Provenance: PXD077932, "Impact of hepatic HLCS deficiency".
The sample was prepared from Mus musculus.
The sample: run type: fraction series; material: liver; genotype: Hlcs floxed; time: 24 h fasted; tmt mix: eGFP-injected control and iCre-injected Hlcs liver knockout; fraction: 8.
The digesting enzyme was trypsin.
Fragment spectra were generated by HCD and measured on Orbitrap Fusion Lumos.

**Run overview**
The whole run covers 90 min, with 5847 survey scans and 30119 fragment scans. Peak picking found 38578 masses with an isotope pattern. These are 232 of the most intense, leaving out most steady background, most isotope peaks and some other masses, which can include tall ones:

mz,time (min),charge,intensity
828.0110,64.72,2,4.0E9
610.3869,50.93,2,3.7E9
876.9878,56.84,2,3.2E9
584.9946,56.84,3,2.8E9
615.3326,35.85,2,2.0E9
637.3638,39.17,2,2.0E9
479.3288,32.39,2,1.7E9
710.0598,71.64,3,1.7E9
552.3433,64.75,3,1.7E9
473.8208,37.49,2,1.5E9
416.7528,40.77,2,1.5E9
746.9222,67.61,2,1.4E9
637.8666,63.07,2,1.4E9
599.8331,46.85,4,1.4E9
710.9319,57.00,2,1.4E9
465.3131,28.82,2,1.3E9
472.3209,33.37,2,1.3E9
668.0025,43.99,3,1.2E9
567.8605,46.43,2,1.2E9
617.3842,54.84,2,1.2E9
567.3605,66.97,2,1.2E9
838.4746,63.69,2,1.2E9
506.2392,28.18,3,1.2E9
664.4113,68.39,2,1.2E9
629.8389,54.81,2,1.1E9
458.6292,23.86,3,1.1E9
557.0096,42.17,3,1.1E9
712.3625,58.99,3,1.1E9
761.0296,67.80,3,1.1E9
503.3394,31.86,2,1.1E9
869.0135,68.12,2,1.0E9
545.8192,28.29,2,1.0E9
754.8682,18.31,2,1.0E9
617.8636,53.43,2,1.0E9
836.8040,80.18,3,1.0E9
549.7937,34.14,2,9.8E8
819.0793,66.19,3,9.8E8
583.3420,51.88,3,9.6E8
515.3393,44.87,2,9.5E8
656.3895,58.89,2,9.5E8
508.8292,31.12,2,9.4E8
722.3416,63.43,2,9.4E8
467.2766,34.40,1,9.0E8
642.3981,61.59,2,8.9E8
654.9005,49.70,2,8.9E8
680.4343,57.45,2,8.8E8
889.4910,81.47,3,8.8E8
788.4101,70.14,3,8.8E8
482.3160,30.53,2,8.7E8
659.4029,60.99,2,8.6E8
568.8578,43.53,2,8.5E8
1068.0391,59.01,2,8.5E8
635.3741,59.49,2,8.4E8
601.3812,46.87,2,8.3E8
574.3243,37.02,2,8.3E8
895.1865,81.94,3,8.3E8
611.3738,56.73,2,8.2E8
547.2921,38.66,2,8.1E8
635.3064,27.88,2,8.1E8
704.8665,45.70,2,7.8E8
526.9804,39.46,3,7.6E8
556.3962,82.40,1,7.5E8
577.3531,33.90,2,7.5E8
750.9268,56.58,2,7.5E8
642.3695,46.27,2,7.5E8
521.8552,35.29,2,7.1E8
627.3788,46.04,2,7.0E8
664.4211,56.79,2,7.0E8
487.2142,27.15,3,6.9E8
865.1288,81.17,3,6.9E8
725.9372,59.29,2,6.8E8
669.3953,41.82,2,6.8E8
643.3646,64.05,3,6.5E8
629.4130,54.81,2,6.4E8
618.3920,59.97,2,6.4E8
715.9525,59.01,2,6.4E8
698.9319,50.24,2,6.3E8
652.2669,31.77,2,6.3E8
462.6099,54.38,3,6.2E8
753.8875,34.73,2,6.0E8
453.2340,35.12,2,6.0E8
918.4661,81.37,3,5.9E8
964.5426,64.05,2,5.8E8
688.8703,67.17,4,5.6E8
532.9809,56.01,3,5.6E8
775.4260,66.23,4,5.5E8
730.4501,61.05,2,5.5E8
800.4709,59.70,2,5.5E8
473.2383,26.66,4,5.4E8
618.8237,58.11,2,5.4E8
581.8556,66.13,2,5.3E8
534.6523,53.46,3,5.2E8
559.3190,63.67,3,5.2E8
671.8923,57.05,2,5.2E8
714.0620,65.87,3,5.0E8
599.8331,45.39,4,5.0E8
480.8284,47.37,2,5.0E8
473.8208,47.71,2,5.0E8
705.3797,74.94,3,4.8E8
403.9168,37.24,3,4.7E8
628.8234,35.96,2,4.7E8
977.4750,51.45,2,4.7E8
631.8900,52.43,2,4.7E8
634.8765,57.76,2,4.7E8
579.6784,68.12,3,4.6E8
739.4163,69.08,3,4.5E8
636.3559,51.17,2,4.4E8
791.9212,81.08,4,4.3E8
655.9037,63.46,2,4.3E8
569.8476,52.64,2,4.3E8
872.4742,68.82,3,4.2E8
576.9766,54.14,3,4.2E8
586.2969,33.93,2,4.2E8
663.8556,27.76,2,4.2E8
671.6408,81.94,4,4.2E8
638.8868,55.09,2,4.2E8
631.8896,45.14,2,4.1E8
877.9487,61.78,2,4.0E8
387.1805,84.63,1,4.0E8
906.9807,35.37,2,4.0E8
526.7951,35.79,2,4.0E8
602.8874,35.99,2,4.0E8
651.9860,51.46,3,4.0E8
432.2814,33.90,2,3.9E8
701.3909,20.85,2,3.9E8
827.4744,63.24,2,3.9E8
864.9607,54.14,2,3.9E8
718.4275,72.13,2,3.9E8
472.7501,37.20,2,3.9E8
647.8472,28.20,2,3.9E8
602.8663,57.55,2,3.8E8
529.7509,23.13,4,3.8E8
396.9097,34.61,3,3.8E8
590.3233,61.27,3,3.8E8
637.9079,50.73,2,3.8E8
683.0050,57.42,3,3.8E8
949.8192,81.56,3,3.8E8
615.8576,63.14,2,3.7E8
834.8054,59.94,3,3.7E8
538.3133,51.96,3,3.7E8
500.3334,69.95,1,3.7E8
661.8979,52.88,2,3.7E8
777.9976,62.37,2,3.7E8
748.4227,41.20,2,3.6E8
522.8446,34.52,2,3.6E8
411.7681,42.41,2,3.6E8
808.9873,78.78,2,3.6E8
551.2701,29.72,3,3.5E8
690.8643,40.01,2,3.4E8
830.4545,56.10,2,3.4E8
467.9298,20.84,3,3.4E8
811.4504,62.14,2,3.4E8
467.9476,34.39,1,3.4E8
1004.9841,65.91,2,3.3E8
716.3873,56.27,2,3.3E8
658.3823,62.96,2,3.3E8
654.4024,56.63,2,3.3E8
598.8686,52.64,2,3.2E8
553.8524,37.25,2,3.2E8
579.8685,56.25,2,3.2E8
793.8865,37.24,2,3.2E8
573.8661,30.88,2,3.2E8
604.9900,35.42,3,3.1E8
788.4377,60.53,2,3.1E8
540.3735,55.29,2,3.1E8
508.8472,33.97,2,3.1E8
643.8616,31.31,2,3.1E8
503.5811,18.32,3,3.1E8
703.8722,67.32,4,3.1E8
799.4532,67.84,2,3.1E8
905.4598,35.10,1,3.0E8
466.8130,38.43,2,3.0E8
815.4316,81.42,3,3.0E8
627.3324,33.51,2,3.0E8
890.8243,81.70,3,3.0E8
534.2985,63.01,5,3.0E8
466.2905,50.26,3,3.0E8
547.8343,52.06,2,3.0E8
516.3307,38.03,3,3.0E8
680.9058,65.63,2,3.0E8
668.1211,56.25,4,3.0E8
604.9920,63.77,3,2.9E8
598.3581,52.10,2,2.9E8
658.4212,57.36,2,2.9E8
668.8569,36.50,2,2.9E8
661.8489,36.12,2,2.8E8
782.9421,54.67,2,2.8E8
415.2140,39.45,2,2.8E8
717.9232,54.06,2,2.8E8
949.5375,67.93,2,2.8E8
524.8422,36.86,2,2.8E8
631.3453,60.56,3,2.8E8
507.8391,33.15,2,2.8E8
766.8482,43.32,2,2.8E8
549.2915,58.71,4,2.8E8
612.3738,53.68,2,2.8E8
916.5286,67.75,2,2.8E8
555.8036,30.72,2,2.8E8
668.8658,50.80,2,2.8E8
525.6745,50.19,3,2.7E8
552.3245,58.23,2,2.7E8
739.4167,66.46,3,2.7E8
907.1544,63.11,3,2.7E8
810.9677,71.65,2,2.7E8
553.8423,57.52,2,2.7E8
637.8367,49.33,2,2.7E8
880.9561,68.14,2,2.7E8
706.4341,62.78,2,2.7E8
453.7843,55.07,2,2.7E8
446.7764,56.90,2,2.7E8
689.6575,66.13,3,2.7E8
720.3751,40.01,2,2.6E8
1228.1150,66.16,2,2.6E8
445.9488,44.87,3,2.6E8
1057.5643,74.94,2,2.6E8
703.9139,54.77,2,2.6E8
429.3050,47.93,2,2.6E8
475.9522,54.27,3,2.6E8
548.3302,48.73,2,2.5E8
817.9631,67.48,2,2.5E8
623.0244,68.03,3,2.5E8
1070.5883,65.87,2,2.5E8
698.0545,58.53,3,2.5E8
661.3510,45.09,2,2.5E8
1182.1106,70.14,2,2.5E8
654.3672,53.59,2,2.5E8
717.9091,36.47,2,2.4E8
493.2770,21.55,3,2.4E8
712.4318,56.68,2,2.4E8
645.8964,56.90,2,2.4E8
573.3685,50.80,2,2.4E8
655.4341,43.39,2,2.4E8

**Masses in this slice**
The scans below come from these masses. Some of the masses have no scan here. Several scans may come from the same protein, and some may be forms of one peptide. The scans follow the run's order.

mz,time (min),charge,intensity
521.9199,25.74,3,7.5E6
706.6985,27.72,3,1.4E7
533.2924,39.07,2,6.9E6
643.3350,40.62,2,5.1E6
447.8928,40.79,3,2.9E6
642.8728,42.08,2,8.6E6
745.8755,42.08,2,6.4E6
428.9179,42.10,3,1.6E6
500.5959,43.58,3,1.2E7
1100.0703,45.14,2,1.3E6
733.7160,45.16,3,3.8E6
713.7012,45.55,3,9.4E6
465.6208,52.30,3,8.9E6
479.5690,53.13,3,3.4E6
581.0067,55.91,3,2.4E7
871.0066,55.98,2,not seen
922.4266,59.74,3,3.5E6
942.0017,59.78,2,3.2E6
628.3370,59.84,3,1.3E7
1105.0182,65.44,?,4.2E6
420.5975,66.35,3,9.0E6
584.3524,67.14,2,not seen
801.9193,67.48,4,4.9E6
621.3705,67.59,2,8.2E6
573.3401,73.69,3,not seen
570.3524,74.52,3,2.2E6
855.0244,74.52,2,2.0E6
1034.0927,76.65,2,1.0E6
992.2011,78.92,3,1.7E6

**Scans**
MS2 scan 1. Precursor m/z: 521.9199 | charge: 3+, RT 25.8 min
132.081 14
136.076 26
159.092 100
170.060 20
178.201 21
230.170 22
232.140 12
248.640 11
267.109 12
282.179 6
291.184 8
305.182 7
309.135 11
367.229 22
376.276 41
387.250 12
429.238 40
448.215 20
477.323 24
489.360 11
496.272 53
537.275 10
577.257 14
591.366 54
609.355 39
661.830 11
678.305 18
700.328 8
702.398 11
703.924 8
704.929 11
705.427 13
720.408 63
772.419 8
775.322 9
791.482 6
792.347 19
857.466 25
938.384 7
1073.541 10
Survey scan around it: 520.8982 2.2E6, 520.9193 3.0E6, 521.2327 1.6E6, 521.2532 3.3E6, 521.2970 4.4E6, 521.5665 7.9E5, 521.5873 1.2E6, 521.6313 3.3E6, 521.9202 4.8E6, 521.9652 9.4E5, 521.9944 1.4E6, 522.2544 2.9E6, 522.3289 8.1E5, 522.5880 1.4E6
What each peak is:
- y2 +GR, 232.140
- y4 +SE, 448.215
- y5 +E, 577.257
- y6 +T, 678.305
- y7 +N, 792.347
- b1 +(tmt)-H, 367.229
- b2 +E, 496.272
- b2 2+, 248.640
- b3 +L, 609.355
- b3 2+, 305.182
- b4 +Y, 772.419
- y7-NH3, 775.322
- y8-NH3, 938.384
- immonium Y, 136.076
- intact tag, 230.170
Call: (tmt)-HELYNTESEGR (0.90)
Protein: Nicotinamide/nicotinic acid mononucleotide adenylyltransferase 1 (Nmnat1, Q9EPA7)

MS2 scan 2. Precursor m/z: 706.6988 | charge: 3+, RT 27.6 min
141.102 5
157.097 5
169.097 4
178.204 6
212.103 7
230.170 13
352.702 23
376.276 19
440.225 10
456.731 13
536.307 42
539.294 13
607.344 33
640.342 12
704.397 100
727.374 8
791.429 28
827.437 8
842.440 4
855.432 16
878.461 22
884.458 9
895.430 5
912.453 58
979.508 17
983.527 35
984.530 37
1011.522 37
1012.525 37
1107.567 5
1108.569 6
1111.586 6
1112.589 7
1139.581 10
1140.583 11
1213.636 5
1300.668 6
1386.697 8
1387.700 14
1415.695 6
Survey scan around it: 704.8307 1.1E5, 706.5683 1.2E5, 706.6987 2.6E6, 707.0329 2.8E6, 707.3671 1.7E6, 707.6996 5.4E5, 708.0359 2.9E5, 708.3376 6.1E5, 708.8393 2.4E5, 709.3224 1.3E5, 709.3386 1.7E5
What each peak is:
- y1 +K(tmt), 376.276
- y2 +C(cam), 536.307
- y3 +A, 607.344
- y4 +P, 704.397
- y4 2+, 352.702
- y5 +S, 791.429
- y6 +S, 878.461
- y7 +T, 979.508
- y8 +Q, 1107.567
- b4, 440.225
- b5 +V, 539.294
- b6 +T, 640.342
- b7 +S, 727.374
- b8 +Q, 855.432
- b9 +G, 912.453
- b9 2+, 456.731
- b10 +V, 1011.522
- b11 +Q, 1139.581
- b4-NH3 2+, 212.103
- b9-NH3, 895.430
- a8, 827.437
- a9, 884.458
- a10, 983.527
- a11, 1111.586
- int. PA-CO, 141.102
- int. GV, 157.097
- int. PA, 169.097
- intact tag, 230.170
- a10 isotope, 984.530
- b10 isotope, 1012.525
- y8 isotope, 1108.569
- a11 isotope, 1112.589
- b11 isotope, 1140.583
Call: RGPEVTSQGVQTSSPAC(cam)K(tmt) (0.99)
Protein: Ataxin-2 (Atxn2, O70305)

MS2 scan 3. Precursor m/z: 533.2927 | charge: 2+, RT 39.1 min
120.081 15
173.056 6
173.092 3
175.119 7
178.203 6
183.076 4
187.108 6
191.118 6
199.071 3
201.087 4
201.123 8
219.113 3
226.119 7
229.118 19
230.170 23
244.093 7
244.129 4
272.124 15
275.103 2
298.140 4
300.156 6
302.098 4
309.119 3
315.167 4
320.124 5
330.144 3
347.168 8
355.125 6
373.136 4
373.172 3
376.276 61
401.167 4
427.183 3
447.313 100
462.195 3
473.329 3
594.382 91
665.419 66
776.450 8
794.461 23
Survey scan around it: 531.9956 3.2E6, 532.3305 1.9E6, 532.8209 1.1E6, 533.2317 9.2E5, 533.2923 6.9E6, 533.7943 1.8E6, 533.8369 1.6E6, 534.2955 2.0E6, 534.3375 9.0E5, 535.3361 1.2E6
What each peak is:
- y1 +K(tmt), 376.276
- y2 +A, 447.313
- y3 +F, 594.382
- y4 +A, 665.419
- y5 +E, 794.461
- b2 +GD, 173.056
- b3 +V, 272.124
- b4 +E, 401.167
- y5-H2O, 776.450
- a3, 244.129
- a4, 373.172
- int. EA-CO, 173.092
- int. EA-H2O, 183.076
- int. AF-CO, 191.118
- int. EA, 201.087
- int. VE-CO, 201.123
- int. AF, 219.113
- int. VE, 229.118
- int. VEA, 300.156
- immonium F, 120.081
- intact tag, 230.170
Call: GDVEAFAK(tmt) (0.99)
Protein: Proteasomal ubiquitin receptor ADRM1 (Adrm1, Q9JKV1)

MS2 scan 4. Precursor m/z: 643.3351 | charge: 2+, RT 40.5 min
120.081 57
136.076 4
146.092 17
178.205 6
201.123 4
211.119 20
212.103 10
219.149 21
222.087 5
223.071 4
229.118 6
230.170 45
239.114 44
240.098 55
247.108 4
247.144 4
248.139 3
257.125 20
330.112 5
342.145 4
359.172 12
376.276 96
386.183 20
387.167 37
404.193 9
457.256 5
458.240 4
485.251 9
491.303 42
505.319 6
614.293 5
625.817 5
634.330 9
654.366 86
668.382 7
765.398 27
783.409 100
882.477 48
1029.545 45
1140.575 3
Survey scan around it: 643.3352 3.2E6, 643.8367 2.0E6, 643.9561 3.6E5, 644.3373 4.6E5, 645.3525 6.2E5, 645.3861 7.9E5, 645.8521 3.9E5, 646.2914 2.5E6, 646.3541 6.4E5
What each peak is:
- y1 +K(tmt), 376.276
- y2 +D, 491.303
- y3 +Y, 654.366
- y4 +E, 783.409
- y5 +V, 882.477
- y6 +F, 1029.545
- b2 +QQ, 257.125
- b3 +F, 404.193
- y4-H2O, 765.398
- y7-NH3, 1140.575
- b2-H2O, 239.114
- b2-NH3, 240.098
- b3-H2O, 386.183
- b3-NH3, 387.167
- b4-H2O, 485.251
- b5-H2O, 614.293
- prec-H2O 2+, 634.330
- int. VE-CO, 201.123
- int. FV-CO, 219.149
- int. VE, 229.118
- int. FV, 247.144
- immonium F, 120.081
- immonium Y, 136.076
- intact tag, 230.170
Call: QQFVEYDK(tmt) (0.99)
Protein: Reticulocalbin-2 (Rcn2, Q8BP92)

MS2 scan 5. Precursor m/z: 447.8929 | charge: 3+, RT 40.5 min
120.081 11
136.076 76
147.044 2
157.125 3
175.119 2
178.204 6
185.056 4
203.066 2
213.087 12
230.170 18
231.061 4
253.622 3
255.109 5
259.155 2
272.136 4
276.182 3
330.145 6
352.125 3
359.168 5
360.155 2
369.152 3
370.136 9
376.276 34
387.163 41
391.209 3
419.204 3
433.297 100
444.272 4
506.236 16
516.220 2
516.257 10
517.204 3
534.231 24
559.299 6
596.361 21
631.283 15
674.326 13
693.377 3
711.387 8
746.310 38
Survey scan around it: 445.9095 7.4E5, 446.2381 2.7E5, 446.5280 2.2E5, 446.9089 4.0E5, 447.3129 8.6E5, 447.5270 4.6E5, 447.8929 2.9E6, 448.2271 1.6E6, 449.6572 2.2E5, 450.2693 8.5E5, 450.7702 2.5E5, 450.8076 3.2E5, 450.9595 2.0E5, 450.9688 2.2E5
What each peak is:
- y1 +K(tmt), 376.276
- y2 +G, 433.297
- y3 +Y, 596.361
- y4 +D, 711.387
- b2 +DD, 231.061
- b3 +R, 387.163
- b4 +F, 534.231
- b5 +P, 631.283
- b6 +D, 746.310
- y4-H2O, 693.377
- b3-H2O, 369.152
- b3-NH3, 370.136
- b4-H2O, 516.220
- b4-NH3, 517.204
- a2, 203.066
- a3, 359.168
- a4, 506.236
- int. PD, 213.087
- int. DR, 272.136
- int. FPD, 360.155
- int. DRF, 419.204
- int. DRFP, 516.257
- immonium F, 120.081
- immonium Y, 136.076
- intact tag, 230.170
Call: DDRFPDYGK(tmt) (0.99)
Protein: Tensin-1 (Tns1, E9Q0S6) (or a close relative)

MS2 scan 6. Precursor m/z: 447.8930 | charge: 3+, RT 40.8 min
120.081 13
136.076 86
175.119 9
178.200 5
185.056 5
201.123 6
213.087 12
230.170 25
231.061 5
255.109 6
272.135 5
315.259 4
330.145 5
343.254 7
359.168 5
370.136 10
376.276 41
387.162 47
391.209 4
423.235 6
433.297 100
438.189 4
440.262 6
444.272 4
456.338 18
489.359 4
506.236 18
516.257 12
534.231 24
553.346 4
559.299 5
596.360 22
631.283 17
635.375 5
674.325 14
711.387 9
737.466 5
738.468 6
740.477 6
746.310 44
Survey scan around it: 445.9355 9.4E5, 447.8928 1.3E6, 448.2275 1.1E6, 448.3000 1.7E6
Same precursor as scan 5 and at about the same time. Recurring here: that scan's b3, b4, b5, b6, y1, y2, y3 and y4.
What each peak is:
- y1 +K(tmt), 376.276
- y2 +G, 433.297
- y3 +Y, 596.360
- y4 +D, 711.387
- b2 +DD, 231.061
- b3 +R, 387.162
- b4 +F, 534.231
- b5 +P, 631.283
- b6 +D, 746.310
- b3-NH3, 370.136
- a3, 359.168
- a4, 506.236
- int. PD, 213.087
- int. DR, 272.135
- int. DRFP, 516.257
- immonium F, 120.081
- immonium Y, 136.076
- intact tag, 230.170
Call: DDRFPDYGK(tmt) (0.99)
Protein: Tensin-1 (Tns1, E9Q0S6) (or a close relative)

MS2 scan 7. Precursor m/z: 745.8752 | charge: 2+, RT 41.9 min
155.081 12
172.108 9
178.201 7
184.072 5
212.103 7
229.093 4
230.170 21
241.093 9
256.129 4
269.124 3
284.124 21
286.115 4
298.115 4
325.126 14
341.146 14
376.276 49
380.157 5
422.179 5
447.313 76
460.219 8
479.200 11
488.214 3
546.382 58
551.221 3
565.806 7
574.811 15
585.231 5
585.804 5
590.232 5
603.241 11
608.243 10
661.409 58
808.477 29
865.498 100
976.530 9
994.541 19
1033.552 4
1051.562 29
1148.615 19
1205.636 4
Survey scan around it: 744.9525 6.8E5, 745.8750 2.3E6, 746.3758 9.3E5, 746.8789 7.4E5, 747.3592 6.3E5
What each peak is:
- y1 +K(tmt), 376.276
- y2 +A, 447.313
- y3 +V, 546.382
- y4 +D, 661.409
- y5 +F, 808.477
- y6 +G, 865.498
- y7 +E, 994.541
- y8 +G, 1051.562
- y9 +P, 1148.615
- y9 2+, 574.811
- y10 +G, 1205.636
- b4, 229.093
- b5 +G, 286.115
- y7-H2O, 976.530
- y8-H2O, 1033.552
- y9-H2O 2+, 565.806
- b6-H2O, 325.126
- b7-H2O, 422.179
- b8-H2O, 479.200
- b9-H2O, 608.243
- int. GP, 155.081
- int. GGP, 212.103
- int. GGGP, 269.124
- int. PGE, 284.124
- int. GPGE, 341.146
- int. PGEGF, 488.214
- int. PGEGFD, 603.241
- intact tag, 230.170
Call: GGGGGGPGEGFDVAK(tmt) (0.99)
Protein: Developmentally-regulated GTP-binding protein 1 (Drg1, P32233)

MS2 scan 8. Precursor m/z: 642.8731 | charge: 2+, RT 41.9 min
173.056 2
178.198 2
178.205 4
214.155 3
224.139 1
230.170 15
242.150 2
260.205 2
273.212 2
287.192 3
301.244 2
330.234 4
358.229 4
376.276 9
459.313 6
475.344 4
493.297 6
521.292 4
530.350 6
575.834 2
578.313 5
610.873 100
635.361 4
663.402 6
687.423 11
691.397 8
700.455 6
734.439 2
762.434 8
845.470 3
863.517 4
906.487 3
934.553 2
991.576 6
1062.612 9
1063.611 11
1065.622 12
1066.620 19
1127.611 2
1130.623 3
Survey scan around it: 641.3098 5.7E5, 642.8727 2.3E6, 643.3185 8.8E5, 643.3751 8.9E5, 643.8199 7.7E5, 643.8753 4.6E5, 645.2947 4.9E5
What each peak is:
- y1 +K(tmt), 376.276
- b1 +(tmt)-G, 287.192
- b2 +A, 358.229
- b3 +Y, 521.292
- b4 +G, 578.313
- b5 +L, 691.397
- b6 +A, 762.434
- y2-CH4SO, 459.313
- y3-CH4SO, 530.350
- y5-CH4SO, 700.455
- y6-CH4SO, 863.517
- y7-CH4SO, 934.553
- b7-CH4SO, 845.470
- a2, 330.234
- a3, 493.297
- a5, 663.402
- a6, 734.439
- prec-CH4SO 2+, 610.873
- intact tag, 230.170
Call: (tmt)-GAYGLAM(ox)K(tmt) (0.99)
Protein: Tensin-1 (Tns1, E9Q0S6) (or a close relative)

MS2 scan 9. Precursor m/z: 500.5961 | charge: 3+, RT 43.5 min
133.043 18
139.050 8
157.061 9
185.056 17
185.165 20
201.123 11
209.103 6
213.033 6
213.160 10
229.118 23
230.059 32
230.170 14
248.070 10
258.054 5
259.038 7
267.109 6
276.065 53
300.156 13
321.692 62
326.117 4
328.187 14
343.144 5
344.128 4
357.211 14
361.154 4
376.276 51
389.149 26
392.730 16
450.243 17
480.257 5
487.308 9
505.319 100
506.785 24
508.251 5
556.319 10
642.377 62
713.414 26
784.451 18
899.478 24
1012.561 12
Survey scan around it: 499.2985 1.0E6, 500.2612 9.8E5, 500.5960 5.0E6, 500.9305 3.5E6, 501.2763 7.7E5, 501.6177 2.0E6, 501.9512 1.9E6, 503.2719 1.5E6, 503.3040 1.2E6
What each peak is:
- y1 +K(tmt), 376.276
- y2 +E, 505.319
- y3 +H, 642.377
- y3 2+, 321.692
- y4 +A, 713.414
- y4 2+, 357.211
- y5 +A, 784.451
- y5 2+, 392.730
- y6 +D, 899.478
- y6 2+, 450.243
- y7 +L, 1012.561
- y7 2+, 506.785
- y8 2+ +V, 556.319
- b2 +C(cam)D, 276.065
- b3 +L, 389.149
- y2-H2O, 487.308
- b2-H2O, 258.054
- a1, 133.043
- a2, 248.070
- a3, 361.154
- int. LV-CO, 185.165
- int. DL-CO, 201.123
- int. AH, 209.103
- int. LV, 213.160
- int. DL, 229.118
- int. HE, 267.109
- int. LDA, 300.156
- int. DLV, 328.187
- intact tag, 230.170
Call: C(cam)DLVLDAAHEK(tmt) (0.99)
Protein: Ataxin-2 (Atxn2, O70305)

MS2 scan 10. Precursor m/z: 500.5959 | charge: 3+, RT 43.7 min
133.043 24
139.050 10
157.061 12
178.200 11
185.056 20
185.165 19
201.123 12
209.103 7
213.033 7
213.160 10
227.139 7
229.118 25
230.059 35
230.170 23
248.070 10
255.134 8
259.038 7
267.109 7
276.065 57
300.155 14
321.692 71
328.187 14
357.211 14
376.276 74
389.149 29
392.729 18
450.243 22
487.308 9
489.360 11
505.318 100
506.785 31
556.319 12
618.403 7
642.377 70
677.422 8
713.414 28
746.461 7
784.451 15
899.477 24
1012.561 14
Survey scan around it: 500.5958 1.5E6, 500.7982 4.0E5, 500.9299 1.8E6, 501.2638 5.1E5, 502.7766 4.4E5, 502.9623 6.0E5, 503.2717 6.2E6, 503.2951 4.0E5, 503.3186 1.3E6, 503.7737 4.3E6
Same precursor as scan 9 and at about the same time. The peaks in common include scan 9's y4 2+, y5, y5 2+, y6, y6 2+, y7, y7 2+ and y8 2+.
What each peak is:
- y1 +K(tmt), 376.276
- y2 +E, 505.318
- y3 +H, 642.377
- y3 2+, 321.692
- y4 +A, 713.414
- y4 2+, 357.211
- y5 +A, 784.451
- y5 2+, 392.729
- y6 +D, 899.477
- y6 2+, 450.243
- y7 +L, 1012.561
- y7 2+, 506.785
- y8 2+ +V, 556.319
- b2 +C(cam)D, 276.065
- b3 +L, 389.149
- y2-H2O, 487.308
- a1, 133.043
- a2, 248.070
- int. LV-CO, 185.165
- int. DL-CO, 201.123
- int. AH, 209.103
- int. LV, 213.160
- int. DL, 229.118
- int. HE, 267.109
- int. LDA, 300.155
- int. DLV, 328.187
- intact tag, 230.170
Call: C(cam)DLVLDAAHEK(tmt) (0.99)
Protein: Ataxin-2 (Atxn2, O70305)

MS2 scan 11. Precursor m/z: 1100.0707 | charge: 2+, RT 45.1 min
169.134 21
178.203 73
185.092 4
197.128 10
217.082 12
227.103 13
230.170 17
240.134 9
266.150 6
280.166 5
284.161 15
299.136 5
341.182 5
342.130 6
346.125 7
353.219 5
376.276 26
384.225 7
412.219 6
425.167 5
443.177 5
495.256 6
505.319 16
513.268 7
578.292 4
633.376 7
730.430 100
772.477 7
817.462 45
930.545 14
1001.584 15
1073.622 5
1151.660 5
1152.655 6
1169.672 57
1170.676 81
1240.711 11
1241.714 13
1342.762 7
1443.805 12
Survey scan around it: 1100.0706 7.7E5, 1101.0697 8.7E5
What each peak is:
- y1 +K(tmt), 376.276
- y2 +E, 505.319
- y3 +Q, 633.376
- y4 +P, 730.430
- y5 +S, 817.462
- y6 +L, 930.545
- y7 +A, 1001.584
- y9 +PA, 1169.672
- y10 +A, 1240.711
- b2 +TD, 217.082
- b3 +E, 346.125
- b4 +P, 443.177
- y9-H2O, 1151.660
- y9-NH3, 1152.655
- b4-H2O, 425.167
- int. PV-CO, 169.134
- int. SP, 185.092
- int. PV, 197.128
- int. EP, 227.103
- int. APA, 240.134
- int. PVS-H2O, 266.150
- int. PVS, 284.161
- int. PVSG, 341.182
- int. DEP, 342.130
- int. PAAL, 353.219
- int. PVSGA, 412.219
- int. PVSGAT, 513.268
- intact tag, 230.170
- y9 isotope, 1170.676
- y10 isotope, 1241.714
Call: TDEPVSGATTAPAALSPQEK(tmt) (0.99)
Protein: Tensin-1 (Tns1, E9Q0S6)

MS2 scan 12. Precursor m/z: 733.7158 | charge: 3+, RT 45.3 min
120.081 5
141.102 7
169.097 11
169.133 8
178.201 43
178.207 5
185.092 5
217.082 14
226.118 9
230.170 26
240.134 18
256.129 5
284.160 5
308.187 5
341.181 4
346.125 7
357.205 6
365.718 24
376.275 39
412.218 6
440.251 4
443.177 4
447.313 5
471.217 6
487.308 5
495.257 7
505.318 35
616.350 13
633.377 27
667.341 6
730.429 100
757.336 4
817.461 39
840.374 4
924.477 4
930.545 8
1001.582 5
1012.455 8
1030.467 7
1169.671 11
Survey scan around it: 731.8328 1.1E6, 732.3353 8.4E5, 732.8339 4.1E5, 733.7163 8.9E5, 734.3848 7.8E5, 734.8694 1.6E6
The same neutral mass as scan 11, at another charge and at about the same time. The peaks in common include scan 11's y1, y2, y3, y4, y5, y6, y7 and y9.
What each peak is:
- y1 +K(tmt), 376.275
- y2 +E, 505.318
- y3 +Q, 633.377
- y4 +P, 730.429
- y4 2+, 365.718
- y5 +S, 817.461
- y6 +L, 930.545
- y7 +A, 1001.582
- y9 +PA, 1169.671
- b2 +TD, 217.082
- b3 +E, 346.125
- b4 +P, 443.177
- b8, 757.336
- b11 +TTA, 1030.467
- y2-H2O, 487.308
- y3-NH3, 616.350
- y3-H2O 2+, 308.187
- y4-NH3 2+, 357.205
- b9-H2O, 840.374
- b11-H2O, 1012.455
- int. AP-CO, 141.102
- int. AP, 169.097
- int. SP, 185.092
- int. PQ, 226.118
- int. APA, 240.134
- int. PVS, 284.160
- int. PVSG, 341.181
- int. PVSGA, 412.218
- int. PAALS, 440.251
- intact tag, 230.170
Call: TDEPVSGATTAPAALSPQEK(tmt) (0.99)
Protein: Tensin-1 (Tns1, E9Q0S6)

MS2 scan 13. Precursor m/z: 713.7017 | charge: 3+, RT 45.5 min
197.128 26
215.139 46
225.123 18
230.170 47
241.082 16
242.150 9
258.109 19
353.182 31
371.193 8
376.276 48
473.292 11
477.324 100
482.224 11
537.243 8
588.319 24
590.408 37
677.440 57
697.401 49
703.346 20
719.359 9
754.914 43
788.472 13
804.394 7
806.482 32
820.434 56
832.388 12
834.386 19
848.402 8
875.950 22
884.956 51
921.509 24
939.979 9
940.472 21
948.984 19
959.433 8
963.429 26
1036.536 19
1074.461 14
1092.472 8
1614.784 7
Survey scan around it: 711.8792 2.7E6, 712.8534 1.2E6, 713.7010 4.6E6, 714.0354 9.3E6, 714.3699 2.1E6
What each peak is:
- y1 +K(tmt), 376.276
- y2 +T, 477.324
- y3 +L, 590.408
- y4 +S, 677.440
- y5 +E, 806.482
- y6 +D, 921.509
- y7 +D, 1036.536
- y8 2+ +K(tmt), 697.401
- y9 2+ +D, 754.914
- y10 2+ +M, 820.434
- y11 2+ +E, 884.956
- y12 2+ +Q, 948.984
- b3 +ELQ, 371.193
- y5-H2O, 788.472
- y11-H2O 2+, 875.950
- y12-H2O 2+, 939.979
- y12-NH3 2+, 940.472
- b2-H2O, 225.123
- b3-H2O, 353.182
- b4-H2O, 482.224
- a2, 215.139
- int. LQ, 242.150
- int. QE, 258.109
- int. DK(tmt), 473.292
- int. DK(tmt)D, 588.319
- int. DK(tmt)DD, 703.346
- int. MDK(tmt)D, 719.359
- intact tag, 230.170
Call: ELQEMDK(tmt)DDESLTK(tmt) (0.99)
Protein: Rho GDP-dissociation inhibitor 2 (Arhgdib, Q61599)

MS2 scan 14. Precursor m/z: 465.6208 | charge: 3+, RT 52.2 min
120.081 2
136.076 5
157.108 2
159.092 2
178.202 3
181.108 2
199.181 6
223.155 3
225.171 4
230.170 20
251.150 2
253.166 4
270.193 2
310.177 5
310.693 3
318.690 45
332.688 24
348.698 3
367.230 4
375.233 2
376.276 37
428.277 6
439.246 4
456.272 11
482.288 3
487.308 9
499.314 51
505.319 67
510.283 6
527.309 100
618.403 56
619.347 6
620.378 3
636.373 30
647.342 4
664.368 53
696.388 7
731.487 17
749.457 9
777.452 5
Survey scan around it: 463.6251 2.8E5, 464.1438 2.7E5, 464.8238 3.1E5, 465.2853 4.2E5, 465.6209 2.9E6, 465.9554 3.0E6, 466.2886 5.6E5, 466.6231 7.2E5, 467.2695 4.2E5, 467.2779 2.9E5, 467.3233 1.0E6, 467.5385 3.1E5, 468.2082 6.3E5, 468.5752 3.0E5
What each peak is:
- y1 +K(tmt), 376.276
- y2 +E, 505.319
- y2 2+, 253.166
- y3 +I, 618.403
- y4 +L, 731.487
- b4, 664.368
- b5 +L, 777.452
- y2-H2O, 487.308
- a4, 636.373
- a5, 749.457
- immonium F, 120.081
- intact tag, 230.170
Call: (tmt)-GFMVLIEK(tmt) (0.95)
Protein: Phosphatidylinositol-3,5-bisphosphate 3-phosphatase MTMR6 (Mtmr6, Q8VE11) (or a close relative)

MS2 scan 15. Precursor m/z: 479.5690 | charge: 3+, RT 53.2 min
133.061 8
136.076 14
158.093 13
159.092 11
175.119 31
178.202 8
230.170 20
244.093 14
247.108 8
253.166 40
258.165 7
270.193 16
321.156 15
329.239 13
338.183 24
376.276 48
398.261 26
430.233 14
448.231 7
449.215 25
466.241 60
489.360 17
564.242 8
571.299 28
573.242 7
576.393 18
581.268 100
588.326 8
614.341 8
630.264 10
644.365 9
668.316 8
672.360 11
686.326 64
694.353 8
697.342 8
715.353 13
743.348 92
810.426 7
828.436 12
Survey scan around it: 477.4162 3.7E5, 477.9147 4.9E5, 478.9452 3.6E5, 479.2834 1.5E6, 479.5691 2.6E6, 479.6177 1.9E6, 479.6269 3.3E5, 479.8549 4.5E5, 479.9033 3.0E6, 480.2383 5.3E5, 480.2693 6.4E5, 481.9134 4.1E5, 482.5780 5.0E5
What each peak is:
- y1 +R, 175.119
- y2 +Y, 338.183
- y3 +Q, 466.241
- y4 +D, 581.268
- y5 +L, 694.353
- b2 +IR, 270.193
- b4 +WD, 571.299
- b5 +D, 686.326
- b6 +G, 743.348
- y1-NH3, 158.093
- y2-NH3, 321.156
- y3-H2O, 448.231
- y3-NH3, 449.215
- y4-NH3, 564.242
- b2-NH3, 253.166
- b5-H2O, 668.316
- a6, 715.353
- int. DQ, 244.093
- int. RWDD, 573.242
- immonium Y, 136.076
- immonium W, 159.092
Call: IRWDDGLDQYR (0.99)
Protein: Bifunctional 3'-phosphoadenosine 5'-phosphosulfate synthase 2 (Papss2, O88428)

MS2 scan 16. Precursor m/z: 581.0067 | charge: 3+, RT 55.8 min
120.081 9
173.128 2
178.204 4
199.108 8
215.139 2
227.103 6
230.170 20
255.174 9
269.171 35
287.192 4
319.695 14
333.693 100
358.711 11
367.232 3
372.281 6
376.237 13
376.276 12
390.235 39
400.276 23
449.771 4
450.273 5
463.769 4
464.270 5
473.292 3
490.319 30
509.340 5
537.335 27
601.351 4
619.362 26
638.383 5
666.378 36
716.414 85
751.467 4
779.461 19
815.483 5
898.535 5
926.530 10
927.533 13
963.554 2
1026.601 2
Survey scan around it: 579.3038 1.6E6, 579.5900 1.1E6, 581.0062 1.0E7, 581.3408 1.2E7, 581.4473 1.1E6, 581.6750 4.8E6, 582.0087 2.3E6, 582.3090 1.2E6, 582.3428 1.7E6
What each peak is:
- y1 +K(tmt), 376.276
- y2 +N, 490.319
- y3 +E, 619.362
- y4 +P, 716.414
- y4 2+, 358.711
- y5 +V, 815.483
- b1 +(tmt)-G, 287.192
- b2 +I, 400.276
- b3 +H, 537.335
- b3 2+, 269.171
- b4 +E, 666.378
- b4 2+, 333.693
- b5 +L, 779.461
- b5 2+, 390.235
- b6 +F, 926.530
- b6 2+, 463.769
- y2-NH3, 473.292
- y3-H2O, 601.351
- a2, 372.281
- a3, 509.340
- a4, 638.383
- a5, 751.467
- a6, 898.535
- int. PE-CO, 199.108
- int. PE, 227.103
- immonium F, 120.081
- intact tag, 230.170
Call: (tmt)-GIHELFVPENK(tmt) (0.99)
Protein: Bifunctional 3'-phosphoadenosine 5'-phosphosulfate synthase 2 (Papss2, O88428)

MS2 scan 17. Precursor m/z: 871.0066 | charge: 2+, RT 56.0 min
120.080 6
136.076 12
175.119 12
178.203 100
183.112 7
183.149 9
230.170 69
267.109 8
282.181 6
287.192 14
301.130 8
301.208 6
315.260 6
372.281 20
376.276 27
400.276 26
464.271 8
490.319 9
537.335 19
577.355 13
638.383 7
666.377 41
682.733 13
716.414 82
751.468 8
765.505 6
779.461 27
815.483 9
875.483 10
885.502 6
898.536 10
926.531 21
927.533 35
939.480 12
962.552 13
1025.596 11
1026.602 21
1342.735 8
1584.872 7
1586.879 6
Same neutral mass as scan 16, in a different charge state and at about the same time. The peaks in common include that scan's b3, b4, b5, b6, y1, y2, y4 and y5.
What each peak is:
- y1 +K(tmt), 376.276
- y2 +N, 490.319
- y4 +PE, 716.414
- y5 +V, 815.483
- y6 +F, 962.552
- b1 +(tmt)-G, 287.192
- b2 +I, 400.276
- b3 +H, 537.335
- b4 +E, 666.377
- b5 +L, 779.461
- b6 +F, 926.531
- b7 +V, 1025.596
- a2, 372.281
- a4, 638.383
- a5, 751.468
- a6, 898.536
- int. HE, 267.109
- immonium F, 120.080
- intact tag, 230.170
Call: (tmt)-GIHELFVPENK(tmt) (0.99)
Protein: Bifunctional 3'-phosphoadenosine 5'-phosphosulfate synthase 2 (Papss2, O88428)

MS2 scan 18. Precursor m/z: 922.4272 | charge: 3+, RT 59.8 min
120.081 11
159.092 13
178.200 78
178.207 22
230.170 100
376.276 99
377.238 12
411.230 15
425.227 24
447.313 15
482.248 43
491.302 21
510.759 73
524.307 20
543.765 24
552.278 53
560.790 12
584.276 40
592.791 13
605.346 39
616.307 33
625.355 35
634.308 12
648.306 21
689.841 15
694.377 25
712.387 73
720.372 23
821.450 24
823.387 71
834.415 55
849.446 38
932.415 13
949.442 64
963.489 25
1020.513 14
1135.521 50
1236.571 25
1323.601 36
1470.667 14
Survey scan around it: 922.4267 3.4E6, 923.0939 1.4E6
What each peak is:
- y1 +K(tmt), 376.276
- y2 +D, 491.302
- y3 +N, 605.346
- y4 +D, 720.372
- y5 +N, 834.415
- y6 +D, 949.442
- y7 +W, 1135.521
- y8 +T, 1236.571
- y9 +S, 1323.601
- y10 +F, 1470.667
- b1 +(tmt)-F, 377.238
- b2 +F, 524.307
- b3 +T, 625.355
- b4 +S, 712.387
- b5 +H, 849.446
- b5 2+, 425.227
- b6 +N, 963.489
- b6 2+, 482.248
- b7 +G, 1020.513
- b7 2+, 510.759
- b8 2+ +M(ox), 584.276
- b9 2+ +Q, 648.306
- y6-NH3, 932.415
- b4-H2O, 694.377
- a5, 821.450
- immonium F, 120.081
- immonium W, 159.092
- intact tag, 230.170
Call: (tmt)-FFTSHNGM(ox)QFSTWDNDNDK(tmt) (0.99)
Protein: Fibrinogen gamma chain (Fgg, Q8VCM7)

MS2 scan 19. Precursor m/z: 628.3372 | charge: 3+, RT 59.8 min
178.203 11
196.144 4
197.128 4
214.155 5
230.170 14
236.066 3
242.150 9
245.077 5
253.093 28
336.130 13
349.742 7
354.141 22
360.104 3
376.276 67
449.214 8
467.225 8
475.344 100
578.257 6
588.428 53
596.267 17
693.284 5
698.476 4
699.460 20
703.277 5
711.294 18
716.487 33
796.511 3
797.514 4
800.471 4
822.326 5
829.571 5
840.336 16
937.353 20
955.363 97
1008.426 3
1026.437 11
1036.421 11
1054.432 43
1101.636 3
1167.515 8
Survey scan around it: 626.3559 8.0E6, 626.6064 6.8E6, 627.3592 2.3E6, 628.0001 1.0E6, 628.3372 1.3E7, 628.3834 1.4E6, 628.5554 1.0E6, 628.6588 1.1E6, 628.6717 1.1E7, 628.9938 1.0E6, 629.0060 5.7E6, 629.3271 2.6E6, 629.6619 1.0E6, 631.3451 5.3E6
What each peak is:
- y1 +K(tmt), 376.276
- y2 +V, 475.344
- y3 +I, 588.428
- y4 +Q, 716.487
- y5 +I, 829.571
- b2 +DH, 253.093
- b3 +T, 354.141
- b4 +L, 467.225
- b5 +E, 596.267
- b6 +D, 711.294
- b7 +E, 840.336
- b8 +D, 955.363
- b9 +V, 1054.432
- b10 +I, 1167.515
- y4-H2O, 698.476
- y4-NH3, 699.460
- b3-H2O, 336.130
- b4-H2O, 449.214
- b5-H2O, 578.257
- b6-H2O, 693.284
- b7-H2O, 822.326
- b8-H2O, 937.353
- b9-H2O, 1036.421
- a9, 1026.437
- int. IQ-CO, 214.155
- int. IQ, 242.150
- int. ED, 245.077
- int. DED, 360.104
- intact tag, 230.170
Call: DHTLEDEDVIQIVK(tmt) (0.99)
Protein: Developmentally-regulated GTP-binding protein 1 (Drg1, P32233)

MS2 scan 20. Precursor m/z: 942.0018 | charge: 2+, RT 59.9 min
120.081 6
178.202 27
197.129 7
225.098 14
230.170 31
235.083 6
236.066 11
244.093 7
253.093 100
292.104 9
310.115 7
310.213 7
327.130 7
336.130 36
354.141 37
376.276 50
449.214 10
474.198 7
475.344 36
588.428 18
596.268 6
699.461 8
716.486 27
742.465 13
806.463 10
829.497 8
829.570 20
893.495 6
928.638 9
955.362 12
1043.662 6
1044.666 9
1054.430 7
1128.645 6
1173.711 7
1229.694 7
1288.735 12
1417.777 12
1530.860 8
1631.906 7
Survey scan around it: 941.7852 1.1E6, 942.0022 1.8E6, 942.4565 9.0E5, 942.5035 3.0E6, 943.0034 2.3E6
Same neutral mass as scan 19, at another charge and at about the same time. The peaks in common include scan 19's b5, b8, b9, y1, y2, y3, y4 and y5.
What each peak is:
- y1 +K(tmt), 376.276
- y2 +V, 475.344
- y3 +I, 588.428
- y4 +Q, 716.486
- y5 +I, 829.570
- y6 +V, 928.638
- y7 +D, 1043.662
- b2 +DH, 253.093
- b3 +T, 354.141
- b5 +LE, 596.268
- b8 +DED, 955.362
- b9 +V, 1054.430
- y4-NH3, 699.461
- b2-H2O, 235.083
- b3-H2O, 336.130
- b4-H2O, 449.214
- a2, 225.098
- intact tag, 230.170
Call: DHTLEDEDVIQIVK(tmt) (0.99)
Protein: Developmentally-regulated GTP-binding protein 1 (Drg1, P32233)

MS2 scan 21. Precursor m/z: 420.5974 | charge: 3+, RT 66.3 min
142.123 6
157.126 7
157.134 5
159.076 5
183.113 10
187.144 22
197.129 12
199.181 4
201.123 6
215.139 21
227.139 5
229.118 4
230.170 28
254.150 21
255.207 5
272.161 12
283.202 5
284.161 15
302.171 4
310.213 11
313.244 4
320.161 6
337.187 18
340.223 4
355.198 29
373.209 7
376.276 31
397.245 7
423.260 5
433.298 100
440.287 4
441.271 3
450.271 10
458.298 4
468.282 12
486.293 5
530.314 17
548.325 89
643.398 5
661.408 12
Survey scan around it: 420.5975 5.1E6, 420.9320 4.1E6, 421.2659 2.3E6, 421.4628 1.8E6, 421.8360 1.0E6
What each peak is:
- y1 +K(tmt), 376.276
- y2 +G, 433.298
- y3 +D, 548.325
- y4 +L, 661.408
- b2 +LT, 215.139
- b5 +LSA, 486.293
- y3-H2O, 530.314
- y4-H2O, 643.398
- b2-H2O, 197.129
- b3-H2O, 310.213
- b4-H2O, 397.245
- b5-H2O, 468.282
- a2, 187.144
- a5, 458.298
- int. SA, 159.076
- int. LS-H2O, 183.113
- int. LS, 201.123
- int. LD, 229.118
- int. LSA-H2O, 254.150
- int. LSA, 272.161
- int. TLS-H2O, 284.161
- int. TLS, 302.171
- int. TLSA, 373.209
- intact tag, 230.170
Call: LTLSALLDGK(tmt) (0.65); LTLSALIDGK(tmt) (0.35)
Protein: Non-selective voltage-gated ion channel VDAC1 (Vdac1, Q60932) (or a close relative)

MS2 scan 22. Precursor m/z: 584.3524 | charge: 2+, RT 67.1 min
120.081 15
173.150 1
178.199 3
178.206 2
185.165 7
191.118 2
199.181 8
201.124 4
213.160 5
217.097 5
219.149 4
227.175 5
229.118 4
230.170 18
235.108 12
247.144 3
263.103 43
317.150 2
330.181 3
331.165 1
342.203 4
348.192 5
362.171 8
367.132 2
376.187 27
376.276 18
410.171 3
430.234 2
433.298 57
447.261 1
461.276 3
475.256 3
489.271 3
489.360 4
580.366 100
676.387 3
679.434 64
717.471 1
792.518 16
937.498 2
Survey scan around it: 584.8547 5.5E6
What each peak is:
- y1 +K(tmt), 376.276
- y2 +G, 433.298
- y3 +F, 580.366
- y4 +V, 679.434
- y5 +I, 792.518
- b2 +FD, 263.103
- b3 +I, 376.187
- b4 +I, 489.271
- a2, 235.108
- a3, 348.192
- a4, 461.276
- int. IV-CO, 185.165
- int. II-CO, 199.181
- int. DI-CO, 201.124
- int. IV, 213.160
- int. VF-CO, 219.149
- int. II, 227.175
- int. DI, 229.118
- int. VF, 247.144
- int. DII, 342.203
- immonium F, 120.081
- intact tag, 230.170
Call: FDIIVFGK(tmt) (0.99)
Protein: P2X purinoceptor (P2rx4, Q9Z257)

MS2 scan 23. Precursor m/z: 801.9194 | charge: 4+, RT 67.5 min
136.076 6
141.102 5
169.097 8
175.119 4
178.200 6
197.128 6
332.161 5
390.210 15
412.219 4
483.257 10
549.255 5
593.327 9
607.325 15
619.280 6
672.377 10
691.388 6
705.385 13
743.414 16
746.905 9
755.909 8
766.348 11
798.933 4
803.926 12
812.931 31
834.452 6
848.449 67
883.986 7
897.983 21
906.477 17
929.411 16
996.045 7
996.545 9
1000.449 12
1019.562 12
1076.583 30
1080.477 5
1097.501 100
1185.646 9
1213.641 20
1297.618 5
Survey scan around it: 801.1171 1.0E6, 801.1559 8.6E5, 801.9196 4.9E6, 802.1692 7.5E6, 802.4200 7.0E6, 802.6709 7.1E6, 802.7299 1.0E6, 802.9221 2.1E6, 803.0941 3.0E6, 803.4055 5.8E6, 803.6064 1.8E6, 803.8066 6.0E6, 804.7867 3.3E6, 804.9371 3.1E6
What each peak is:
- y1 +R, 175.119
- y3 +SQ, 390.210
- y5 +ND, 619.280
- y6 +F, 766.348
- y7 +Y, 929.411
- y8 +A, 1000.449
- y9 +P, 1097.501
- y9 2+, 549.255
- y11 +TV, 1297.618
- b4, 672.377
- b5 +A, 743.414
- b6 +Y, 906.477
- b7 +L, 1019.562
- b8 +G, 1076.583
- b9 +H, 1213.641
- b9 2+, 607.325
- b11 2+ +PV, 705.385
- b12 2+ +T, 755.909
- b13 2+ +N, 812.931
- b14 2+ +A, 848.449
- b15 2+ +V, 897.983
- y9-NH3, 1080.477
- b12-H2O 2+, 746.905
- b13-H2O 2+, 803.926
- b17-H2O 2+, 996.045
- b17-NH3 2+, 996.545
- a9, 1185.646
- int. PA-CO, 141.102
- int. PA, 169.097
- int. PV, 197.128
- int. PAY, 332.161
- int. PVTN, 412.219
- int. PVTNA, 483.257
- immonium Y, 136.076
Call: (tmt)-EIAEAYLGHPVTNAVITVPAYFNDSQR (0.99)
Protein: Heat shock 70 kDa protein 1A (Hspa1a, Q61696) (or a close relative)

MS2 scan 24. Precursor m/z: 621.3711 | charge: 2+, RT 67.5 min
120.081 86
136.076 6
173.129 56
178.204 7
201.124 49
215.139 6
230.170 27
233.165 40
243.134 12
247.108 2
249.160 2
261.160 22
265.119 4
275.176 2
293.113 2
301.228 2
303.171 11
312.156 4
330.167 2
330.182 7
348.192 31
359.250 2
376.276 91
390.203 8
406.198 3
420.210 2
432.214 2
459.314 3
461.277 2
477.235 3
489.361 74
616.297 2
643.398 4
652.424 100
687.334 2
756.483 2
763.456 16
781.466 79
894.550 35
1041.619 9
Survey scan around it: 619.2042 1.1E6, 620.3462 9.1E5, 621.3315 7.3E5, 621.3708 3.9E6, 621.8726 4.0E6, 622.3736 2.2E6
What each peak is:
- y1 +K(tmt), 376.276
- y2 +I, 489.361
- y3 +Y, 652.424
- b3 +EFL, 390.203
- y1-NH3, 359.250
- int. TV-CO, 173.129
- int. TV, 201.124
- int. LT, 215.139
- int. FL-CO, 233.165
- int. FL, 261.160
- int. FLTV, 461.277
- immonium F, 120.081
- immonium Y, 136.076
- intact tag, 230.170
Call: EFLTVYIK(tmt) (0.85)
Protein: Exocyst complex component 4 (Exoc4, O35382)

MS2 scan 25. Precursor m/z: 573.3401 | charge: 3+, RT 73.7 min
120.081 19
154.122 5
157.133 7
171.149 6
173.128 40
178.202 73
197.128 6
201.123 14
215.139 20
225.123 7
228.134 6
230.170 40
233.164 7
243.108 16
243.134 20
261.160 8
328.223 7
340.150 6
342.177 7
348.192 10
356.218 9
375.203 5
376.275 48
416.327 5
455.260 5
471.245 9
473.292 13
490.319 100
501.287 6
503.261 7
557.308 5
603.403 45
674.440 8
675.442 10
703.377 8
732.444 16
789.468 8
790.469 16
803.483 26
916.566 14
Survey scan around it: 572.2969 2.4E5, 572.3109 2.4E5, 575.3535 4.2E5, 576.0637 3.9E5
What each peak is:
- y1 +K(tmt), 376.275
- y2 +N, 490.319
- y3 +I, 603.403
- y4 +E, 732.444
- y5 +A, 803.483
- y6 +L, 916.566
- b2 +SI, 201.123
- b3 +F, 348.192
- b6 +LNQ, 703.377
- y2-NH3, 473.292
- b5-H2O, 557.308
- a2, 173.128
- int. EI-CO, 215.139
- int. EI-H2O, 225.123
- int. LN, 228.134
- int. IF-CO, 233.164
- int. NQ, 243.108
- int. EI, 243.134
- int. IF, 261.160
- int. NQV, 342.177
- int. FLN, 375.203
- int. LNQV, 455.260
- int. FLNQ, 503.261
- immonium F, 120.081
- intact tag, 230.170
Call: SIFLNQVLAEINK(tmt) (0.99)
Protein: Exocyst complex component 4 (Exoc4, O35382)

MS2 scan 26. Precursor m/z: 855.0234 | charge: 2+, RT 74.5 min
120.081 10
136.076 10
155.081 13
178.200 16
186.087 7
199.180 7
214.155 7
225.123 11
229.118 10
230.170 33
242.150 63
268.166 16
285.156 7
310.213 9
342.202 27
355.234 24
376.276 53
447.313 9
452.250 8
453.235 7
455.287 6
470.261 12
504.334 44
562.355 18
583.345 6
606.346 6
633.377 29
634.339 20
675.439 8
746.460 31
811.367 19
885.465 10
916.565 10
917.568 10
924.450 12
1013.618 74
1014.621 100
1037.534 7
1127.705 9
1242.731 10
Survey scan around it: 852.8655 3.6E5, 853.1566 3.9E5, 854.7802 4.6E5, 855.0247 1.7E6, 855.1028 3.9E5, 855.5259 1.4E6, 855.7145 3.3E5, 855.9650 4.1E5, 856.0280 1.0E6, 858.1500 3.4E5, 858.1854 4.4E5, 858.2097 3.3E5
What each peak is:
- y1 +K(tmt), 376.276
- y2 +A, 447.313
- y3 +G, 504.334
- y4 +E, 633.377
- y5 +I, 746.460
- y7 +GI, 916.565
- y8 +P, 1013.618
- b2 +IQ, 242.150
- b3 +L, 355.234
- b5 +LD, 583.345
- b2-NH3, 225.123
- a2, 214.155
- int. PG, 155.081
- int. LD, 229.118
- int. LPG, 268.166
- int. LLD, 342.202
- int. LLDL, 455.287
- int. QLLD, 470.261
- intact tag, 230.170
- y7 isotope, 917.568
Call: IQLLDLPGIIEGAK(tmt) (0.95); IQLDLLPGIIEGAK(tmt) (0.05)
Protein: Developmentally-regulated GTP-binding protein 1 (Drg1, P32233)

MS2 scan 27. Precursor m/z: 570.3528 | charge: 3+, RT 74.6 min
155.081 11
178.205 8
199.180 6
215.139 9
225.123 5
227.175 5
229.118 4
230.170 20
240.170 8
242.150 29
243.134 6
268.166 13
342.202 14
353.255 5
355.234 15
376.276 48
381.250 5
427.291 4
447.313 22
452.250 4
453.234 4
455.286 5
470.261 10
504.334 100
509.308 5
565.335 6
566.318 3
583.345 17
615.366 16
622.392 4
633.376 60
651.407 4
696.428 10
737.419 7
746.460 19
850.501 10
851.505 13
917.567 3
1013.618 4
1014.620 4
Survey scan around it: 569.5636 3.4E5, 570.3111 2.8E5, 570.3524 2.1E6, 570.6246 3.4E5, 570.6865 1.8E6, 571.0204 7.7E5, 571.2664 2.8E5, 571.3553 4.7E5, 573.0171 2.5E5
The same neutral mass as scan 26, in a different charge state and at about the same time. Recurring here: scan 26's b3, b5, y1, y2, y3, y4, y5 and y8.
What each peak is:
- y1 +K(tmt), 376.276
- y2 +A, 447.313
- y3 +G, 504.334
- y4 +E, 633.376
- y5 +I, 746.460
- y8 +PGI, 1013.618
- b2 +IQ, 242.150
- b3 +L, 355.234
- b5 +LD, 583.345
- b6 +L, 696.428
- b8 +PG, 850.501
- y4-H2O, 615.366
- b2-NH3, 225.123
- b5-H2O, 565.335
- b5-NH3, 566.318
- int. PG, 155.081
- int. LL-CO, 199.180
- int. IE-CO, 215.139
- int. LL, 227.175
- int. LD, 229.118
- int. IE, 243.134
- int. LPG, 268.166
- int. LLD, 342.202
- int. LPGI, 381.250
- int. LLDL, 455.286
- int. QLLD, 470.261
- intact tag, 230.170
- y8 isotope, 1014.620
Call: IQLLDLPGIIEGAK(tmt) (0.90); IQLDLLPGIIEGAK(tmt) (0.05)
Protein: Developmentally-regulated GTP-binding protein 1 (Drg1, P32233)

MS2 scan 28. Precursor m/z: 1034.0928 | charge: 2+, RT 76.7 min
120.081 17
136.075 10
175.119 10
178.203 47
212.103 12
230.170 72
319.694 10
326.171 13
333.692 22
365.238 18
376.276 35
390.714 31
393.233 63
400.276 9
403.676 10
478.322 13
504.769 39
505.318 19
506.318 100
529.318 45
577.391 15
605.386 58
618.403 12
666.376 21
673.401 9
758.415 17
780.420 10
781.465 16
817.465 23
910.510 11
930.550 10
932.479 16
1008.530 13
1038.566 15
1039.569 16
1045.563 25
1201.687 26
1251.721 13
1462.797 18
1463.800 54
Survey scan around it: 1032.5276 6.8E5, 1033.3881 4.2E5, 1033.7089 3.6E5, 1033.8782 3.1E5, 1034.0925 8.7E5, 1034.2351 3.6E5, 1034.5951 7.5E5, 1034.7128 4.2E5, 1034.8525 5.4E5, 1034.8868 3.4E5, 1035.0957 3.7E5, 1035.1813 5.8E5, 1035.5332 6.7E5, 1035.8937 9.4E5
What each peak is:
- y1 +K(tmt), 376.276
- y2 +E, 505.318
- y3 +I, 618.403
- y4 +Y, 781.465
- y5 +E, 910.510
- y6 +Q, 1038.566
- y10, 1462.797
- b1 +(tmt)-Y, 393.233
- b2 +L, 506.318
- b3 +V, 605.386
- b5 +PD, 817.465
- b6 +L, 930.550
- a1, 365.238
- a2, 478.322
- a3, 577.391
- int. PDL, 326.171
- immonium Y, 136.075
- intact tag, 230.170
- y6 isotope, 1039.569
Call: (tmt)-YLVPDLVQEYIEK(tmt) (0.99)
Protein: Nicotinamide/nicotinic acid mononucleotide adenylyltransferase 1 (Nmnat1, Q9EPA7)

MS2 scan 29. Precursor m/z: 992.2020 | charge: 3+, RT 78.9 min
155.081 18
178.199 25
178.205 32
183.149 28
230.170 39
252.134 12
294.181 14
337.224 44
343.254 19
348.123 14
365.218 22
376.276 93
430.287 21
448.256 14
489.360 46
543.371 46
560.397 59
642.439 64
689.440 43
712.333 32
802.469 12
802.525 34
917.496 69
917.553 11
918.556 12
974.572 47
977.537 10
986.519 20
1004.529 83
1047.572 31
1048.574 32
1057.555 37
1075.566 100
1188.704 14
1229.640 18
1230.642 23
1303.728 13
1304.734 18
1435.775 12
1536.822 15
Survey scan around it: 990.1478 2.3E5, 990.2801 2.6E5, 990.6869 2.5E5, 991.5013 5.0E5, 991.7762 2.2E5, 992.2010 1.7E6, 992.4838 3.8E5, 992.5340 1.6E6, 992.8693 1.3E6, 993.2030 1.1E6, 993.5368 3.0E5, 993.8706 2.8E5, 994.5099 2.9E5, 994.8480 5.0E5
What each peak is:
- y1 +K(tmt), 376.276
- y2 +L, 489.360
- y3 +A, 560.397
- y4 +E, 689.440
- y5 +L, 802.525
- y6 +D, 917.553
- y7 +G, 974.572
- y9 +LT, 1188.704
- y10 +D, 1303.728
- b1 +(tmt)-L, 343.254
- b2 +S, 430.287
- b3 +L, 543.371
- b4 +V, 642.439
- b5 +C(cam), 802.469
- b6 +D, 917.496
- b7 +S, 1004.529
- b8 +A, 1075.566
- b10 +PG, 1229.640
- b8-H2O, 1057.555
- a8, 1047.572
- prec-NH3 3+, 986.519
- int. PG, 155.081
- int. PGP, 252.134
- int. TMD, 348.123
- int. PGPI, 365.218
- intact tag, 230.170
- y6 isotope, 918.556
- a8 isotope, 1048.574
- b10 isotope, 1230.642
- y10 isotope, 1304.734
Call: (tmt)-LSLVC(cam)DSAPGPITMDLTGDLEALK(tmt) (0.99)
Protein: Rho GDP-dissociation inhibitor 2 (Arhgdib, Q61599)

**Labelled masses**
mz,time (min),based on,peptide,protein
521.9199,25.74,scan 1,(tmt)-HELYNTESEGR,Nmnat1
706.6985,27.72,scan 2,RGPEVTSQGVQTSSPAC(cam)K(tmt),Atxn2
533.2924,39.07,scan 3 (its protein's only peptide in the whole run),GDVEAFAK(tmt),Adrm1 (rests on one peptide)
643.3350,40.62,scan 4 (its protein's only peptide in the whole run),QQFVEYDK(tmt),Rcn2 (rests on one peptide)
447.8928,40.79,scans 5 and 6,DDRFPDYGK(tmt),Tns1 (or a close relative)
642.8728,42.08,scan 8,(tmt)-GAYGLAM(ox)K(tmt),Tns1 (or a close relative)
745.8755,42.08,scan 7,GGGGGGPGEGFDVAK(tmt),Drg1
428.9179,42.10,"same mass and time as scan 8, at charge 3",(tmt)-GAYGLAM(ox)K(tmt),Tns1 (or a close relative)
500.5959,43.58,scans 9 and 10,C(cam)DLVLDAAHEK(tmt),Atxn2
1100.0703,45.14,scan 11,TDEPVSGATTAPAALSPQEK(tmt),Tns1
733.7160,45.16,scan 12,TDEPVSGATTAPAALSPQEK(tmt),Tns1
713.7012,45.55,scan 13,ELQEMDK(tmt)DDESLTK(tmt),Arhgdib
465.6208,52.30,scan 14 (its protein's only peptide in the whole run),(tmt)-GFMVLIEK(tmt),Mtmr6 (or a close relative) (rests on one peptide)
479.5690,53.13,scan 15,IRWDDGLDQYR,Papss2
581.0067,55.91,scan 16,(tmt)-GIHELFVPENK(tmt),Papss2
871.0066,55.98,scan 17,(tmt)-GIHELFVPENK(tmt),Papss2
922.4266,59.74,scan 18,(tmt)-FFTSHNGM(ox)QFSTWDNDNDK(tmt),Fgg
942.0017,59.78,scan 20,DHTLEDEDVIQIVK(tmt),Drg1
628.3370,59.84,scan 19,DHTLEDEDVIQIVK(tmt),Drg1
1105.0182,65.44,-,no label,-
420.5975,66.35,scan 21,LTLSALLDGK(tmt) (I or L uncertain),Vdac1 (or a close relative)
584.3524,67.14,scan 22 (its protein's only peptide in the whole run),FDIIVFGK(tmt),P2rx4 (rests on one peptide)
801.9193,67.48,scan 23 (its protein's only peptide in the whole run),(tmt)-EIAEAYLGHPVTNAVITVPAYFNDSQR,Hspa1a (or a close relative) (rests on one peptide)
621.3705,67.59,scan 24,EFLTVYIK(tmt),Exoc4
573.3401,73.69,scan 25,SIFLNQVLAEINK(tmt),Exoc4
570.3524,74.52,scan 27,IQLLDLPGIIEGAK(tmt),Drg1
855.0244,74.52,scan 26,IQLLDLPGIIEGAK(tmt),Drg1
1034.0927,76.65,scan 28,(tmt)-YLVPDLVQEYIEK(tmt),Nmnat1
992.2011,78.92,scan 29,(tmt)-LSLVC(cam)DSAPGPITMDLTGDLEALK(tmt),Arhgdib

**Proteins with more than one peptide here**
- Scans 1 and 28: 2 peptides of Nicotinamide/nicotinic acid mononucleotide adenylyltransferase 1 (Nmnat1, Q9EPA7). These scans cover residues 239-262 of its 285 residues.
- Scans 2, 9 and 10: 2 peptides of Ataxin-2 (Atxn2, O70305). These scans cover residues 271-281 and 847-864 of its 1285 residues.
- Scans 5, 6, 8, 11 and 12: 3 peptides of Tensin-1 (Tns1, E9Q0S6). These scans cover residues 462-470, 589-608 and 1648-1655 of its 1888 residues. 2 of the peptides could also come from a close relative.
- Scans 7, 19, 20, 26 and 27: 3 peptides of Developmentally-regulated GTP-binding protein 1 (Drg1, P32233). These scans cover residues 47-61, 113-126 and 353-366 of its 367 residues.
- Scans 13 and 29: 2 peptides of Rho GDP-dissociation inhibitor 2 (Arhgdib, Q61599). These scans cover residues 33-46 and 71-94 of its 200 residues.
- Scans 15, 16 and 17: 2 peptides of Bifunctional 3'-phosphoadenosine 5'-phosphosulfate synthase 2 (Papss2, O88428). These scans cover residues 224-234 and 383-393 of its 621 residues.
- Scans 24 and 25: 2 peptides of Exocyst complex component 4 (Exoc4, O35382). These scans cover residues 527-547 of its 975 residues.